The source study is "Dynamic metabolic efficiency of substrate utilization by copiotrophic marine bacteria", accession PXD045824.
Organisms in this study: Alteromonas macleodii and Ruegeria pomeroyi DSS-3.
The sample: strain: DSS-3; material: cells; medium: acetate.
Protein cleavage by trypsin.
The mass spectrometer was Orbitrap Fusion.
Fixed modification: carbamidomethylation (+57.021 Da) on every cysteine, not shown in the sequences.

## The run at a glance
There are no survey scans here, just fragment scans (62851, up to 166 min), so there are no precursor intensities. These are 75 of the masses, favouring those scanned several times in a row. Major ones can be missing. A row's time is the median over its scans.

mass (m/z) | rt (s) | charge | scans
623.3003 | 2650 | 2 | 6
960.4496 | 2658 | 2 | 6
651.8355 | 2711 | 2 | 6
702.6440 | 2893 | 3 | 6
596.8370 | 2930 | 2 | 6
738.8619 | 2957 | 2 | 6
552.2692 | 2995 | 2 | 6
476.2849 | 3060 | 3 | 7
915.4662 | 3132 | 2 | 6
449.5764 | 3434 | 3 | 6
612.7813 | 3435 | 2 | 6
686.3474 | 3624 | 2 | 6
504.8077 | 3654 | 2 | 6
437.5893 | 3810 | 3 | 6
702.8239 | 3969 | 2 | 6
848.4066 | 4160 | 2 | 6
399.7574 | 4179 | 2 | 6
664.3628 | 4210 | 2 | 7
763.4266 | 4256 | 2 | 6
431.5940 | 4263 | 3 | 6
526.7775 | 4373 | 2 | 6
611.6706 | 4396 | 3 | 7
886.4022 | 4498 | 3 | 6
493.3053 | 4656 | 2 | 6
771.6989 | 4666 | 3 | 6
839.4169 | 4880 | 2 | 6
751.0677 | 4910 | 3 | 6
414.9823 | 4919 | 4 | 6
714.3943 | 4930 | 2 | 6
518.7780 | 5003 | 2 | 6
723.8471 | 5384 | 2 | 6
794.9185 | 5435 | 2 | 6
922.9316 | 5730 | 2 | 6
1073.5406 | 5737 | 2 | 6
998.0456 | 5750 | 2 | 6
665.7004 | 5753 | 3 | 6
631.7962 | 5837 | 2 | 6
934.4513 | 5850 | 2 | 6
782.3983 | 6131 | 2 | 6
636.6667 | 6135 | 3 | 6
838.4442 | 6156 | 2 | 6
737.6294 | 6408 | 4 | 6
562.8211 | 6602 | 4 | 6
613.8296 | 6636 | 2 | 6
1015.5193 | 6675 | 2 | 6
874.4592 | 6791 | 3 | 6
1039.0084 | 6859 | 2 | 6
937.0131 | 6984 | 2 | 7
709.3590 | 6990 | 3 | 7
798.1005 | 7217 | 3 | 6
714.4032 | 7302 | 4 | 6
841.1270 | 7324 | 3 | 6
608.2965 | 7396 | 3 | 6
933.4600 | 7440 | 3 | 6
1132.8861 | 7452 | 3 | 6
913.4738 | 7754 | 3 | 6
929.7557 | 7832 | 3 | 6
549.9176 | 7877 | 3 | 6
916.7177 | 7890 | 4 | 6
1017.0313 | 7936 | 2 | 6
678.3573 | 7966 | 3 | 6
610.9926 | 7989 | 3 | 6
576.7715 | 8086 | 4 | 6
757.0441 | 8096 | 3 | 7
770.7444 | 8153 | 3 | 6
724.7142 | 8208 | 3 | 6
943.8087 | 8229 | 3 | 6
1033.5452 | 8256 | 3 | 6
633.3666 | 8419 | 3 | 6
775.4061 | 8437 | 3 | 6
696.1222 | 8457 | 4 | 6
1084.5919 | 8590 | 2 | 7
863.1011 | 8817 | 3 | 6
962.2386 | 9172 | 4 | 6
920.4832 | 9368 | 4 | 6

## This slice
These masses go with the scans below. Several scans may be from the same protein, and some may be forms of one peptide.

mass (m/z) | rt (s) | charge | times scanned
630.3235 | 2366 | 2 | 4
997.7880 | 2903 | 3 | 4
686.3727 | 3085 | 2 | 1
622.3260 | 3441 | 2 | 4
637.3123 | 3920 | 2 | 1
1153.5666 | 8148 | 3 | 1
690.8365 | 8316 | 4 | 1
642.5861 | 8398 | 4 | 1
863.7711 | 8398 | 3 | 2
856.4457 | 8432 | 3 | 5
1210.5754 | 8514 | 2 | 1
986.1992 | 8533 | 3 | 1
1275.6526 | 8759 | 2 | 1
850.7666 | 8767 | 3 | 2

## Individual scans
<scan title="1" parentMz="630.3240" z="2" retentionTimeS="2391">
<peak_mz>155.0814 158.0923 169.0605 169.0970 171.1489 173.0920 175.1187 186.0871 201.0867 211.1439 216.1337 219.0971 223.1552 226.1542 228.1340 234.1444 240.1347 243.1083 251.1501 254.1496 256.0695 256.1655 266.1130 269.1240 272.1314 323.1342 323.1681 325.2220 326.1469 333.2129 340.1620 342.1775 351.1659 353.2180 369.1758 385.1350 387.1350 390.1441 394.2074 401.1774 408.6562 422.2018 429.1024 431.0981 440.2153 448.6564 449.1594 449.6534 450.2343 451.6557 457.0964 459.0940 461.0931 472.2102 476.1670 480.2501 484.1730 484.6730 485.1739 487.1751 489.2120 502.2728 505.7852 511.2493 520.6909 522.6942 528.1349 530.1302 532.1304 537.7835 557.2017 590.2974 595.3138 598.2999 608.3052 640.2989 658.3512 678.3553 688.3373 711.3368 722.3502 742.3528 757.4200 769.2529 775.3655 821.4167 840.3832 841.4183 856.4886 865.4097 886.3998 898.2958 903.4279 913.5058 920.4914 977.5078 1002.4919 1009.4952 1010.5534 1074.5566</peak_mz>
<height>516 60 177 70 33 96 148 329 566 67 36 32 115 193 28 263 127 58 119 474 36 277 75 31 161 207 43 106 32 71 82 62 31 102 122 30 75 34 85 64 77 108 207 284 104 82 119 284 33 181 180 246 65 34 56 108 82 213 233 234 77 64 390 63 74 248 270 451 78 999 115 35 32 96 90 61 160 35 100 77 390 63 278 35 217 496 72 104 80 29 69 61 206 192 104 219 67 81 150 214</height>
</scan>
Interpretation: ANPGVVNQM[Oxidation]VSK
Reliability: almost certain
Fragment annotation: {"a2+": 158.0923, "b2-NH3+": 169.0605, "b2+": 186.0871, "y2-H2O+": 216.1337, "y2+": 234.1444, "int PGV": 254.1496, "int GVV": 256.1655, "b3-NH3+": 266.1130, "int NPG": 269.1240, "b4-NH3+": 323.1342, "y3+": 333.2129, "b4+": 340.1620, "int VNQ": 342.1775, "int PGVV": 353.2180, "int NQM[Oxidation]": 390.1441, "b5-NH3+": 422.2018, "y4+": 480.2501, "int VNQM[Oxidation]": 489.2120, "y10-CH4SO++": 505.7852, "y10++": 537.7835, "y5-H2O+": 590.2974, "y5+": 608.3052, "y6-CH4SO+": 658.3512, "y6+": 722.3502, "y7-CH4SO+": 757.4200, "y7+": 821.4167, "y8-CH4SO+": 856.4886, "y9-CH4SO+": 913.5058, "y8+": 920.4914, "y9+": 977.5078, "y10+": 1074.5566}

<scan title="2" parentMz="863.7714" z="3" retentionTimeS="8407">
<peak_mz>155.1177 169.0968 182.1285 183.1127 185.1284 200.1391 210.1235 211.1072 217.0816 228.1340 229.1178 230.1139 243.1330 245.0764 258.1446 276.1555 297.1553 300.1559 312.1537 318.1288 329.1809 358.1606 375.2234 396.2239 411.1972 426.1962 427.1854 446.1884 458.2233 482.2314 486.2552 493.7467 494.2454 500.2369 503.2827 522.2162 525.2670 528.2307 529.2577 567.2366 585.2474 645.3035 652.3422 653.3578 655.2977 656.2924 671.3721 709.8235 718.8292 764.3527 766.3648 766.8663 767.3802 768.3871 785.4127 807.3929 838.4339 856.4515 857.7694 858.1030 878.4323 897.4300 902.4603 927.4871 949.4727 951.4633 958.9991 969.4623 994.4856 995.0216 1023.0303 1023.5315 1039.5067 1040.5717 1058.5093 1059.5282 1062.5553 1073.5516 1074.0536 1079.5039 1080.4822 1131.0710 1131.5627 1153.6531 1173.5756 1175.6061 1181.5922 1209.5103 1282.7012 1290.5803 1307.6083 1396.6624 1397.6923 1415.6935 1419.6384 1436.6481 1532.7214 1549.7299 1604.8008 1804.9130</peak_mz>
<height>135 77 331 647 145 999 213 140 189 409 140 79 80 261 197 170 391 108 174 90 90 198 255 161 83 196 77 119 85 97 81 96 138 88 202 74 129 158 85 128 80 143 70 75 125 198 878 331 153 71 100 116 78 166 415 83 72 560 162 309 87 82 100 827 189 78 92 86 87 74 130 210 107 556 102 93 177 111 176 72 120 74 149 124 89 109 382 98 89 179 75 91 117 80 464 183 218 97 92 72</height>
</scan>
Interpretation: QVTDTGAIEAALDEIIAANPAQVEK + a sodium ion in place of a proton (+21.982 Da) (site open)
Reliability: highly likely
Fragment annotation: {"int PA": 169.0968, "int AI": 185.1284, "a2+": 200.1391, "b2-H2O+": 210.1235, "b2-NH3+": 211.1072, "int TD": 217.0816, "b2+": 228.1340, "int VE": 229.1178, "int TGA": 230.1139, "int IE": 243.1330, "y2-H2O+": 258.1446, "y2+": 276.1555, "int PAQ": 297.1553, "b3-NH3+": 312.1537, "int TDT": 318.1288, "b3+": 329.1809, "y3+": 375.2234, "int PAQV": 396.2239, "int NPAQ": 411.1972, "b4-H2O+": 426.1962, "b4-NH3+": 427.1854, "y4-NH3+": 486.2552, "y4+": 503.2827, "int PAQVE": 525.2670, "b5-NH3+": 528.2307, "b6-NH3+": 585.2474, "y6-H2O+": 653.3578, "b7-H2O+": 655.2977, "b7-NH3+": 656.2924, "y6+": 671.3721, "b8-H2O+": 768.3871, "y7+": 785.4127, "y8-H2O+": 838.4339, "y8+": 856.4515, "precursor-H2O+++": 857.7694, "precursor-NH3+++": 858.1030, "b9-H2O+": 897.4300, "y17++": 902.4603, "y9+": 927.4871, "y18++": 958.9991, "y20++": 1023.0303, "y20++ iso1": 1023.5315, "b11-H2O+": 1039.5067, "y10+": 1040.5717, "y21++": 1073.5516, "y21++ iso1": 1074.0536, "y22++": 1131.0710, "y22++ iso1": 1131.5627, "y11+": 1153.6531, "y23++": 1181.5922, "y12+": 1282.7012, "b13-NH3+": 1290.5803, "b13+": 1307.6083, "b14+": 1436.6481, "b15-NH3+": 1532.7214, "b15+": 1549.7299}

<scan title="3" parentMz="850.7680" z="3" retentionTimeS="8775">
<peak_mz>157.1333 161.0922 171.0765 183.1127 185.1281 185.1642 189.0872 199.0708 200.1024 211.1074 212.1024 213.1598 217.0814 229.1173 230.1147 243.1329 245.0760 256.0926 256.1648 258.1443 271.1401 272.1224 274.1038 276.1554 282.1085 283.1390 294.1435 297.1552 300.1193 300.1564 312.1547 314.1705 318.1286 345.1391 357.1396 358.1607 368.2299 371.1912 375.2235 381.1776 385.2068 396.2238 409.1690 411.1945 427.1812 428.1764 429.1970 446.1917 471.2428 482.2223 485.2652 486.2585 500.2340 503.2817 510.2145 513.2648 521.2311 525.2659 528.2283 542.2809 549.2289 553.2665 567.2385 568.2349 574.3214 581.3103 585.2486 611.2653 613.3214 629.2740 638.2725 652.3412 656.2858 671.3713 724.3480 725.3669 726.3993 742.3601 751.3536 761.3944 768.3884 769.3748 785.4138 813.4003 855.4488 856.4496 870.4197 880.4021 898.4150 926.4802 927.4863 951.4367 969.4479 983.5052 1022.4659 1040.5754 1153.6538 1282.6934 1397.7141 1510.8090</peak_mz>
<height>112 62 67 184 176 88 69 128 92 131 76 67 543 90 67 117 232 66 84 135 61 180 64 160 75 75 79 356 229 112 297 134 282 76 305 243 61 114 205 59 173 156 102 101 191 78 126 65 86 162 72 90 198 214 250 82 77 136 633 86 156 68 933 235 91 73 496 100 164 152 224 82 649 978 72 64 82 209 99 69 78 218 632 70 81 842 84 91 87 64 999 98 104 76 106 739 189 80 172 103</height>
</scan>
Relative to scan 2, the neutral mass is about 39.01 Da lighter. Recurring here: scan 2's y4+, y6+, y7+, y8+, y9+, y10+, y11+ and y12+.
Interpretation: [Gln->pyro-Glu]-QVTDTGAIEAALDEIIAANPAQVEK
Reliability: almost certain
Fragment annotation: {"int AI-CO": 157.1333, "a2+": 183.1127, "int AI": 185.1281, "int TD-CO": 189.0872, "int TD-H2O": 199.0708, "int AQ": 200.1024, "b2+": 211.1074, "int NP": 212.1024, "int TD": 217.0814, "int LD": 229.1173, "int TGA": 230.1147, "int IE": 243.1329, "int DE": 245.0760, "int DTG-H2O": 256.0926, "int AAL": 256.1648, "y2-H2O+": 258.1443, "int EAA": 272.1224, "int DTG": 274.1038, "y2+": 276.1554, "int ANP": 283.1390, "b3-H2O+": 294.1435, "int PAQ": 297.1552, "int TDT-H2O": 300.1193, "int ALD": 300.1564, "b3+": 312.1547, "int AIE": 314.1705, "int TDT": 318.1286, "int DTGA": 345.1391, "int LDE": 358.1607, "int GAIE": 371.1912, "y3+": 375.2235, "int AIEA": 385.2068, "int PAQV": 396.2238, "b4-H2O+": 409.1690, "int NPAQ": 411.1945, "b4+": 427.1812, "int ALDE": 429.1970, "int LDEI": 471.2428, "y4-NH3+": 486.2585, "a5+": 500.2340, "y4+": 503.2817, "b5-H2O+": 510.2145, "int PAQVE": 525.2659, "b5+": 528.2283, "b6-H2O+": 567.2385, "y5+": 574.3214, "b6+": 585.2486, "b7-H2O+": 638.2725, "b7+": 656.2858, "y6+": 671.3713, "b8-H2O+": 751.3536, "y7-NH3+": 768.3884, "b8+": 769.3748, "y7+": 785.4138, "y8+": 856.4496, "a9+": 870.4197, "b9-H2O+": 880.4021, "b9+": 898.4150, "y9+": 927.4863, "b10-H2O+": 951.4367, "b10+": 969.4479, "y10+": 1040.5754, "y11+": 1153.6538, "y12+": 1282.6934, "y13+": 1397.7141, "y14+": 1510.8090}

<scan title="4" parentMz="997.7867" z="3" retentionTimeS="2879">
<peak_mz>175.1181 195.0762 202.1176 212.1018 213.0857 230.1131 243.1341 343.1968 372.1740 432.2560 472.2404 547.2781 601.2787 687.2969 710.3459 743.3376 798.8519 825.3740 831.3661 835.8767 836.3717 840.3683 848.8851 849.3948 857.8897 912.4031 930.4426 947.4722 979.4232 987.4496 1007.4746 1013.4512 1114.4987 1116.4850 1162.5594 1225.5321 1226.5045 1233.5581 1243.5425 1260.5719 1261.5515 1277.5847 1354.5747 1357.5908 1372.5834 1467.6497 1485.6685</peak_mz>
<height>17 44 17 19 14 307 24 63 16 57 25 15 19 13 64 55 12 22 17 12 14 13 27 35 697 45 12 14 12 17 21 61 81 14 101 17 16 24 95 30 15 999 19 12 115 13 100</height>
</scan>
Interpretation: no peptide assigned

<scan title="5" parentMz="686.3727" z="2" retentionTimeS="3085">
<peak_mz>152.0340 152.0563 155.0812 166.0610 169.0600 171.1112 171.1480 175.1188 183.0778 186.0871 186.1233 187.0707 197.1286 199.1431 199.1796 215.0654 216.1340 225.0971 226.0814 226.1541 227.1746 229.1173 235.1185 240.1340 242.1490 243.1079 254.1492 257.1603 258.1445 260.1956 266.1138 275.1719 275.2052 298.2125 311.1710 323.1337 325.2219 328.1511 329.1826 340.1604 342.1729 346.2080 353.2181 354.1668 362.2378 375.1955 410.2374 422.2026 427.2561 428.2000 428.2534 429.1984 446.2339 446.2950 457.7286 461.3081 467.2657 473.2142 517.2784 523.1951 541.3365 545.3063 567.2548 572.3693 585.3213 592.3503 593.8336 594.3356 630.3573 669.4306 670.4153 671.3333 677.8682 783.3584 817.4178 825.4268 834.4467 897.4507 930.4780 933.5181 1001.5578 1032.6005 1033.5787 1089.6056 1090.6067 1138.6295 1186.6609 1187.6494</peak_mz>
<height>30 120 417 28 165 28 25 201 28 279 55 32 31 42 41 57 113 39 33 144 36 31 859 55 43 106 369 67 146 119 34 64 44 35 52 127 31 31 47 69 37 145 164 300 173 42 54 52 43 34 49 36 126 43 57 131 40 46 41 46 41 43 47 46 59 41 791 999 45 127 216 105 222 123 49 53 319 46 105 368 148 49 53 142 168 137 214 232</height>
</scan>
Against scan 1, the neutral mass is about 112.10 Da heavier. The peaks in common include scan 1's b2+ and b4+. Moved by the same mass: scan 1's y4+ to 592.3503 (y5+ here), y6+ to 834.4467 (y7+ here), y7+ to 933.5181 (y8+ here), y9+ to 1089.6056 (y10+ here), y10+ to 1186.6609 (y11+ here).
Interpretation: ANPGVVNQMVSKK
Reliability: almost certain
Fragment annotation: {"b2-NH3+": 169.0600, "b2+": 186.0871, "int PGV": 254.1492, "b3-NH3+": 266.1138, "y2+": 275.2052, "b4-NH3+": 323.1337, "b4+": 340.1604, "int PGVV": 353.2181, "y3+": 362.2378, "b5-NH3+": 422.2026, "y4+": 461.3081, "y8++": 467.2657, "int VNQM": 473.2142, "y10++": 545.3063, "y11-NH3++": 585.3213, "y5+": 592.3503, "y11++": 593.8336, "y11++ iso1": 594.3356, "precursor-NH3++": 677.8682, "y7-NH3+": 817.4178, "y7+": 834.4467, "y8+": 933.5181, "y10+": 1089.6056, "y10+ iso1": 1090.6067, "y11+": 1186.6609}

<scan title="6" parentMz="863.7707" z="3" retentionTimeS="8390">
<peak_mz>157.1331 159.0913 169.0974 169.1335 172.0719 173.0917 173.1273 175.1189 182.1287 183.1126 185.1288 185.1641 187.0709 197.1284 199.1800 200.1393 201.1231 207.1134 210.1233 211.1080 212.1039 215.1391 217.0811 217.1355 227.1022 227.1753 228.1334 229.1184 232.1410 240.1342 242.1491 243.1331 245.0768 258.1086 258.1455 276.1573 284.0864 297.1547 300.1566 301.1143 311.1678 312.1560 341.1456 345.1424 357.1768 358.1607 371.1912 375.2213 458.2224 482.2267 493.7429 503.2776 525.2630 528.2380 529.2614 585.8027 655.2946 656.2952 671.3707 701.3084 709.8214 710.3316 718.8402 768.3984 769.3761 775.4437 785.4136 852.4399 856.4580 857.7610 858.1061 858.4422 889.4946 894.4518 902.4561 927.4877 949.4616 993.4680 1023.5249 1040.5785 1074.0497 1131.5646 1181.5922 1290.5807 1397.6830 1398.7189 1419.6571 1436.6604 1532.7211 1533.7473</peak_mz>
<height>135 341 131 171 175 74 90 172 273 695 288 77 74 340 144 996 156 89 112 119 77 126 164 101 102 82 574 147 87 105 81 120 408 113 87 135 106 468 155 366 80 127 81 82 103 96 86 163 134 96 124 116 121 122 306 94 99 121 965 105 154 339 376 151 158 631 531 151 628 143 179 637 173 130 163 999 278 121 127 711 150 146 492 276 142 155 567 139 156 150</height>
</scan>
Interpretation: QVTDTGAIEAALDEIIAANPAQVEK plus a sodium ion in place of a proton (+21.982 Da), site not determined
Reliability: about even
Fragment annotation: {"int AI-CO": 157.1331, "int PA": 169.0974, "int VT-CO": 173.1273, "int VT-H2O": 183.1126, "int AI": 185.1288, "int II-CO": 199.1800, "a2+": 200.1393, "int VT": 201.1231, "b2-H2O+": 210.1233, "b2-NH3+": 211.1080, "int NP": 212.1039, "int IE-CO": 215.1391, "int TD": 217.0811, "int II": 227.1753, "b2+": 228.1334, "int VE": 229.1184, "int GAI": 242.1491, "int IE": 243.1331, "y2-H2O+": 258.1455, "y2+": 276.1573, "int PAQ": 297.1547, "b3-H2O+": 311.1678, "b3-NH3+": 312.1560, "int DTGA": 345.1424, "int QVE": 357.1768, "int GAIE": 371.1912, "y3+": 375.2213, "y4+": 503.2776, "int PAQVE": 525.2630, "b5-NH3+": 528.2380, "b7-H2O+": 655.2946, "b7-NH3+": 656.2952, "y6+": 671.3707, "b8-H2O+": 768.3984, "b8-NH3+": 769.3761, "y7+": 785.4136, "y8+": 856.4580, "precursor-H2O+++": 857.7610, "precursor-NH3+++": 858.1061, "y17++": 902.4561, "y9+": 927.4877, "y10+": 1040.5785, "y23++": 1181.5922, "b13-NH3+": 1290.5807, "b14+": 1436.6604, "b15-NH3+": 1532.7211}

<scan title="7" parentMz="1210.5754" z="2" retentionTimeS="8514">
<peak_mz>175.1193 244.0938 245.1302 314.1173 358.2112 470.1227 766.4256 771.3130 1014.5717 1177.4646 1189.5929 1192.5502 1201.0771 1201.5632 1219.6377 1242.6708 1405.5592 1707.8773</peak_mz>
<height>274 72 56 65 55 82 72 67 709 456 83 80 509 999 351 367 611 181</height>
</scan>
Interpretation: not identified

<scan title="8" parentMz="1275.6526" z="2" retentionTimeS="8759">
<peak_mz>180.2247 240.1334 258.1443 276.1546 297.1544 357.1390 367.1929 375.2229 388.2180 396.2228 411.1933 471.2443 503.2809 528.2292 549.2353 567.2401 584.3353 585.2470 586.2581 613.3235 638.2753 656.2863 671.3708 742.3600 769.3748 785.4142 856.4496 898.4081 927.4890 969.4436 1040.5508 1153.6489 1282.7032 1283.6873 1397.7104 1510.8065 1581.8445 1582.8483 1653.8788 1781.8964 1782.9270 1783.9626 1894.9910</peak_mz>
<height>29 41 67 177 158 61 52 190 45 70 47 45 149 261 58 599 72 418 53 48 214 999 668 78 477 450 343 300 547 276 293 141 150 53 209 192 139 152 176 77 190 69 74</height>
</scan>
The same neutral mass as scan 3, in a different charge state and at about the same time. Shared peaks include scan 3's y6+, y7+, y8+, y9+, y11+, y12+, y13+ and y14+.
Interpretation: [Gln->pyro-Glu]-QVTDTGAIEAALDEIIAANPAQVEK
Reliability: almost certain
Fragment annotation: {"y2-H2O+": 258.1443, "y2+": 276.1546, "int PAQ": 297.1544, "y3+": 375.2229, "int PAQV": 396.2228, "int LDEI": 471.2443, "y4+": 503.2809, "b5+": 528.2292, "b6-H2O+": 567.2401, "b6+": 585.2470, "b7-H2O+": 638.2753, "b7+": 656.2863, "y6+": 671.3708, "b8+": 769.3748, "y7+": 785.4142, "y8+": 856.4496, "b9+": 898.4081, "y9+": 927.4890, "b10+": 969.4436, "y11+": 1153.6489, "y12+": 1282.7032, "y13+": 1397.7104, "y14+": 1510.8065, "y15+": 1581.8445, "y15+ iso1": 1582.8483, "y18+": 1894.9910}

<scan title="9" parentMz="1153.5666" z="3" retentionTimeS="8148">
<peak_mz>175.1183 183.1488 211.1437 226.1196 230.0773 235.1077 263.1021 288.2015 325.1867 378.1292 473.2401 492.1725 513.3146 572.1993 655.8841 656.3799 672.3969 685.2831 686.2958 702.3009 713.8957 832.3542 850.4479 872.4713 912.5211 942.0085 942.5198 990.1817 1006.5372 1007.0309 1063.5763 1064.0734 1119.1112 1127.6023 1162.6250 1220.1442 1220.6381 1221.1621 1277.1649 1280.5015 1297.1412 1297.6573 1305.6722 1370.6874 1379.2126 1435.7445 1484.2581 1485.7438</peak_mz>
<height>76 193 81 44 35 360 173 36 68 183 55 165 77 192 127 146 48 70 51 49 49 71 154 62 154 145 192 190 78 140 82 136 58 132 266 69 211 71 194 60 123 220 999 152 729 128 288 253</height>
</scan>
Interpretation: DFDNPLFGNDAQLEALCLDRLEGTGLAPQLR
Reliability: almost certain
Fragment annotation: {"y1+": 175.1183, "int PL-CO": 183.1488, "int PL": 211.1437, "int PQ": 226.1196, "int DN": 230.0773, "a2+": 235.1077, "b2+": 263.1021, "y2+": 288.2015, "int NPL": 325.1867, "b3+": 378.1292, "b4+": 492.1725, "y4+": 513.3146, "b5-NH3+": 572.1993, "y12++": 655.8841, "y12++ iso1": 656.3799, "b6-NH3+": 685.2831, "b6+": 702.3009, "b7-NH3+": 832.3542, "y9+": 912.5211, "y17++": 942.0085, "y18++": 1006.5372, "y18++ iso1": 1007.0309, "y21++": 1162.6250, "y22++": 1220.1442, "y23++": 1277.1649, "y24-NH3++": 1297.1412, "y24++": 1305.6722, "y25-NH3++": 1370.6874, "y25++": 1379.2126, "y26++": 1435.7445, "y27++": 1484.2581}

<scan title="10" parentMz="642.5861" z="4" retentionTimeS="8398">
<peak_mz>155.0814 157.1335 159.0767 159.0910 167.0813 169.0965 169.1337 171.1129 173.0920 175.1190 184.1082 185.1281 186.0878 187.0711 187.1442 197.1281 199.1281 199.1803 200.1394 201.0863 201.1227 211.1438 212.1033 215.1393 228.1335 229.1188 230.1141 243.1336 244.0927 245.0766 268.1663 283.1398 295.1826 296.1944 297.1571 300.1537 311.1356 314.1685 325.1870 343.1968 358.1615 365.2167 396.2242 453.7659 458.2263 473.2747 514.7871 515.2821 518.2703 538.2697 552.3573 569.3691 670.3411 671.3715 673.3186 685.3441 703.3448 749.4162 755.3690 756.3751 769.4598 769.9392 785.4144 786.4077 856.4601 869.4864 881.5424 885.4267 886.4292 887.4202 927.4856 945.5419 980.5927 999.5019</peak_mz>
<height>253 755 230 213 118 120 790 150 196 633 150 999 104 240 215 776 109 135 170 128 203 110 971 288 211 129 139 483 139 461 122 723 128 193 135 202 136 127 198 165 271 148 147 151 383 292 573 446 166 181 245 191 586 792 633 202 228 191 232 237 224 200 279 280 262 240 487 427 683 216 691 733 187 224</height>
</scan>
Compared with scan 8, this peptide measures about 17.02 Da heavier. Shared peaks include that scan's y6+, y7+, y8+ and y9+. Shifted by that mass: that scan's b7+ to 673.3186, b8+ to 786.4077.
Interpretation: QVTDTGAIEAALDEIIAANPAQVEK
Reliability: highly likely
Fragment annotation: {"a2+": 200.1394, "b2+": 228.1335, "y6+": 671.3715, "b7+": 673.3186, "y7+": 785.4144, "b8+": 786.4077, "y8+": 856.4601, "y9+": 927.4856}

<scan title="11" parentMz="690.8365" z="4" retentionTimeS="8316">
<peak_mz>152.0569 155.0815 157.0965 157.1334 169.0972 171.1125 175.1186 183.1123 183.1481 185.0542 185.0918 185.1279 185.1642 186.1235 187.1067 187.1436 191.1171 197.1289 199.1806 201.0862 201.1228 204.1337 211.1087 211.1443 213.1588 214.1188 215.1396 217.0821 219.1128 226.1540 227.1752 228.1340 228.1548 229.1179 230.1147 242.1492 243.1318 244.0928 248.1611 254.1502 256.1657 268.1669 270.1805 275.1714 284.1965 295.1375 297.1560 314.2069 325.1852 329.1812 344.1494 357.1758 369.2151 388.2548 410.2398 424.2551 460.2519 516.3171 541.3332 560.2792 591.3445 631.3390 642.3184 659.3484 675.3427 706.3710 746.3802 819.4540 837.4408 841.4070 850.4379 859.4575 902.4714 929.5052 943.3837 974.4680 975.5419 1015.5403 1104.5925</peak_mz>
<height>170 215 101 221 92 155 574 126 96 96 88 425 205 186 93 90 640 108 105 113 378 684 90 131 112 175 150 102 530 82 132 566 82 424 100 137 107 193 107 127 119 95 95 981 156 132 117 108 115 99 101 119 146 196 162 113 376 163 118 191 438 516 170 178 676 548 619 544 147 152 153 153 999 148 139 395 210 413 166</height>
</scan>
Interpretation: unknown

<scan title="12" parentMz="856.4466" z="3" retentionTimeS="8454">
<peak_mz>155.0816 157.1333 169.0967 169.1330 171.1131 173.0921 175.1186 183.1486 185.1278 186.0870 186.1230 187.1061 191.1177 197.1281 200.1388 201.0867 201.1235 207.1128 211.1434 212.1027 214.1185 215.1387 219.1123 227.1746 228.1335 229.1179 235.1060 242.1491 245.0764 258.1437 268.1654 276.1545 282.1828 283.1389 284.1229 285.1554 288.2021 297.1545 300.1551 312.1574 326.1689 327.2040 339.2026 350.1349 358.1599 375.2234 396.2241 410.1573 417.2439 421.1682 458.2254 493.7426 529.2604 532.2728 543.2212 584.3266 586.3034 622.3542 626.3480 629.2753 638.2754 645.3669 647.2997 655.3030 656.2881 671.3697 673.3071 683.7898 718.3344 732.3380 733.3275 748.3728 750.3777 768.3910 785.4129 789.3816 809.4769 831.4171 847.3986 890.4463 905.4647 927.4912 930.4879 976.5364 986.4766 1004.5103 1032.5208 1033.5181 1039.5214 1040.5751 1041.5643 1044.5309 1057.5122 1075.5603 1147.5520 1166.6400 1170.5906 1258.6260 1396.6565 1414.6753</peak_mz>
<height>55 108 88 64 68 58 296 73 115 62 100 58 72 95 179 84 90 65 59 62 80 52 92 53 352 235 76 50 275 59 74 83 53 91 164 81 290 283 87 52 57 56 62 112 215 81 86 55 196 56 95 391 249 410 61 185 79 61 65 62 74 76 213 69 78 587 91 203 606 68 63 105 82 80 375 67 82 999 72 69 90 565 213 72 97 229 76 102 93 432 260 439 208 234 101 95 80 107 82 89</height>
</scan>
Same neutral mass as scan 10, at another charge. Recurring here: that scan's b2+, b7+, y6+, y7+ and y9+.
Interpretation: QVTDTGAIEAALDEIIAANPAQVEK
Reliability: almost certain
Fragment annotation: {"a2+": 200.1388, "b2+": 228.1335, "int GAI": 242.1491, "y2-H2O+": 258.1437, "y2+": 276.1545, "int ANP": 283.1389, "int PAQ": 297.1545, "int ALD": 300.1551, "b3-NH3+": 312.1574, "int LDE": 358.1599, "y3+": 375.2234, "int PAQV": 396.2241, "b7-H2O+": 655.3030, "b7-NH3+": 656.2881, "y6+": 671.3697, "b7+": 673.3071, "b8-H2O+": 768.3910, "y7+": 785.4129, "y9+": 927.4912, "b10+": 986.4766, "y10+": 1040.5751, "b11+": 1057.5122, "b12+": 1170.5906, "b14-H2O+": 1396.6565, "b14+": 1414.6753}
Further peaks fit a co-eluting peptide: VAGVLNYMGVAYADVNVLADDEIR, charge 3, m/z 856.43; its peaks: b2+ 171.1131, y1+ 175.1186, y2+ 288.2021, b4+ 327.2040, y3+ 417.2439, y4+ 532.2728, y5+ 647.2997, y6+ 718.3344, y7+ 831.4171, y8+ 930.4879, y9+ 1044.5309, b11+ 1075.5603, y11+ 1258.6260

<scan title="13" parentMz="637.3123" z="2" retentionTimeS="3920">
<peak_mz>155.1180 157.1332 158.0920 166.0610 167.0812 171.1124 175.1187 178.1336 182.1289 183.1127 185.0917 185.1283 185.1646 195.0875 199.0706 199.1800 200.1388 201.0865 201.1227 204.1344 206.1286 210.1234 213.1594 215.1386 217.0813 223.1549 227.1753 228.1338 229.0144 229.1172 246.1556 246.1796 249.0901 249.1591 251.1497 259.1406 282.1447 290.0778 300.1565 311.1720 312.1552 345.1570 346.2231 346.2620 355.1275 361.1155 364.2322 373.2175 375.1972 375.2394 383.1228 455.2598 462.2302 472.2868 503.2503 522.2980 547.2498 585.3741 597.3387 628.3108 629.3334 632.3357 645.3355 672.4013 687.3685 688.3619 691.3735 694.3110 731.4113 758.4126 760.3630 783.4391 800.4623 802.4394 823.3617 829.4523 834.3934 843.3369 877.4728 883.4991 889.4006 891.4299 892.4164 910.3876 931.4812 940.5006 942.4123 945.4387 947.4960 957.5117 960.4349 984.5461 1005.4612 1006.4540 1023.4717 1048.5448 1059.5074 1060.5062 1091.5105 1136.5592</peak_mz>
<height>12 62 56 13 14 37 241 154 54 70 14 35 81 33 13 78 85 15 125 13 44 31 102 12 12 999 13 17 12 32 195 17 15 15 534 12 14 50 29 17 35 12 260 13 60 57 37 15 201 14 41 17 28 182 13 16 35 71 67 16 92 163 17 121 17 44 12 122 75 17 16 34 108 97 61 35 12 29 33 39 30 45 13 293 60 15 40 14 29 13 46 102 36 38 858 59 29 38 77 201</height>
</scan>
Interpretation: HILSEFGDEAR
Reliability: almost certain
Fragment annotation: {"y1-NH3+": 158.0920, "y1+": 175.1187, "int LS-H2O": 183.1127, "int SE-H2O": 199.0706, "int IL-CO": 199.1800, "int EA": 201.0865, "int LS": 201.1227, "int SE": 217.0813, "a2+": 223.1549, "int IL": 227.1753, "y2+": 246.1556, "b2+": 251.1497, "b3-H2O+": 346.2231, "b3+": 364.2322, "y3+": 375.1972, "y5+": 547.2498, "precursor-H2O++": 628.3108, "y6+": 694.3110, "y7+": 823.3617, "y8+": 910.3876, "y9-H2O+": 1005.4612, "y9-NH3+": 1006.4540, "y9+": 1023.4717, "y10+": 1136.5592}

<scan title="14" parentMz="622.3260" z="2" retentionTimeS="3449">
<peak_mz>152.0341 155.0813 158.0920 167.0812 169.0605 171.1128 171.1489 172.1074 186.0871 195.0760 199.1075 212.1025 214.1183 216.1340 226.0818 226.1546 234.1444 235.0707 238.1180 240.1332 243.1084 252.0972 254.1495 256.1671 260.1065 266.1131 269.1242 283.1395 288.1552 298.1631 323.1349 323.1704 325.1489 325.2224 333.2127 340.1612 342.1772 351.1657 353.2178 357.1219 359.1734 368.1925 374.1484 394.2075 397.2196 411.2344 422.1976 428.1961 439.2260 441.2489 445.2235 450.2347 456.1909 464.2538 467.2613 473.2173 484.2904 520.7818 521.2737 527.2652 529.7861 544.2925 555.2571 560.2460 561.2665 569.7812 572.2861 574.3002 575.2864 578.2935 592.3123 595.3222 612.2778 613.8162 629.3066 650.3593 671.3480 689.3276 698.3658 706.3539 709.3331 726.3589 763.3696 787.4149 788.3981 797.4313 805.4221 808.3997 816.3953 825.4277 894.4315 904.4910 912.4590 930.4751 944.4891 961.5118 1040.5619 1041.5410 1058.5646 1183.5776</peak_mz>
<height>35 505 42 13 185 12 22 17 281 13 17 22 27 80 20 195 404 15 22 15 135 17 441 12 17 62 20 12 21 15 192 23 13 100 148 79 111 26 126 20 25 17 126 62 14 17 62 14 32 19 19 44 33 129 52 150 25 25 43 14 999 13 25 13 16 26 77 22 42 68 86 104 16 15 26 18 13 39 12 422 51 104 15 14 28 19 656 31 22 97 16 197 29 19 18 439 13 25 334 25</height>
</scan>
Relative to scan 1, this peptide measures about 16.00 Da lighter. The peaks in common include that scan's b2+, b4+, y2+ and y3+. Shifted by that mass: scan 1's y4+ to 464.2538, y5+ to 592.3123, y6+ to 706.3539, y7+ to 805.4221, y8+ to 904.4910.
Interpretation: ANPGVVNQMVSK
Reliability: almost certain
Fragment annotation: {"int PG": 155.0813, "a2+": 158.0920, "b2-NH3+": 169.0605, "b2+": 186.0871, "int NP": 212.1025, "int VN": 214.1183, "y2-H2O+": 216.1340, "y2+": 234.1444, "int NQ": 243.1084, "int PGV": 254.1495, "int GVV": 256.1671, "int QM": 260.1065, "b3-NH3+": 266.1131, "int NPG": 269.1242, "b3+": 283.1395, "b4-NH3+": 323.1349, "y3+": 333.2127, "b4+": 340.1612, "int VNQ": 342.1772, "int PGVV": 353.2178, "int QMV": 359.1734, "int NPGV": 368.1925, "int NQM": 374.1484, "y7-H2O++": 394.2075, "a5+": 411.2344, "b5+": 439.2260, "y4+": 464.2538, "int PGVVN": 467.2613, "int VNQM": 473.2173, "y10-H2O++": 520.7818, "b6-NH3+": 521.2737, "y10++": 529.7861, "y5-H2O+": 574.3002, "y5-NH3+": 575.2864, "y11-NH3++": 578.2935, "y5+": 592.3123, "int PGVVNQ": 595.3222, "precursor-NH3++": 613.8162, "y6-NH3+": 689.3276, "y6+": 706.3539, "b8-NH3+": 763.3696, "y7-H2O+": 787.4149, "y7-NH3+": 788.3981, "y7+": 805.4221, "y8+": 904.4910, "y9-NH3+": 944.4891, "y9+": 961.5118, "y10-H2O+": 1040.5619, "y10-NH3+": 1041.5410, "y10+": 1058.5646}

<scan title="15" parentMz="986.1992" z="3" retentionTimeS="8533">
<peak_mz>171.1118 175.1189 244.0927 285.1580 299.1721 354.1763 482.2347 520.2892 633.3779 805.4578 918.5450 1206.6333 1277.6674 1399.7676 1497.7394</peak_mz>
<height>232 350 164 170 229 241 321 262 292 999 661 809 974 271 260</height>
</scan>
Interpretation: ASSIRHPDSVINLLVVANLSSWHGIDR
Reliability: about even
Fragment annotation: {"y1+": 175.1189, "int VAN": 285.1580, "int ANL": 299.1721, "b12+": 1277.6674, "y25++": 1399.7676}

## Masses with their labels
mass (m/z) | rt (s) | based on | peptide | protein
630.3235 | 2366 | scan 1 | ANPGVVNQM[Oxidation]VSK | gatB
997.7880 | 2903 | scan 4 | unknown | -
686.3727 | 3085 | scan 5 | ANPGVVNQMVSKK | gatB
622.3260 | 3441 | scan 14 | ANPGVVNQMVSK | gatB
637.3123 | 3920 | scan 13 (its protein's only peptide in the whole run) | HILSEFGDEAR | betI (rests on one peptide)
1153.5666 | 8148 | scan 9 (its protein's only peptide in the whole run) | DFDNPLFGNDAQLEALCLDRLEGTGLAPQLR | Aminoglycoside phosphotransferase domain-containing protein (Q5LMU8) (rests on one peptide)
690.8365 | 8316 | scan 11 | unknown | -
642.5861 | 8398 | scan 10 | QVTDTGAIEAALDEIIAANPAQVEK | gatB
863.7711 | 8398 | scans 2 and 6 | QVTDTGAIEAALDEIIAANPAQVEK plus a sodium ion in place of a proton (+21.982 Da), site not determined | gatB
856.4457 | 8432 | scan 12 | QVTDTGAIEAALDEIIAANPAQVEK | gatB
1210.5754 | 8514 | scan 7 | unknown | -
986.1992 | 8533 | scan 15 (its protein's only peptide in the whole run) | ASSIRHPDSVINLLVVANLSSWHGIDR (uncertain) | Glycosyl transferase family 1 domain-containing protein (A0A126PZC3), if the peptide is right (rests on one peptide)
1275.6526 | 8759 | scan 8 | [Gln->pyro-Glu]-QVTDTGAIEAALDEIIAANPAQVEK | gatB
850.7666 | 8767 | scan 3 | [Gln->pyro-Glu]-QVTDTGAIEAALDEIIAANPAQVEK | gatB

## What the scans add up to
- Scans 1, 2, 3, 5, 8, 10, 12 and 14: 3 peptides of Aspartyl/glutamyl-tRNA(Asn/Gln) amidotransferase subunit B (gatB, Q5LPK1). These scans cover residues 441-465 and 488-500 of its 503 residues. Scan 6 may belong here too.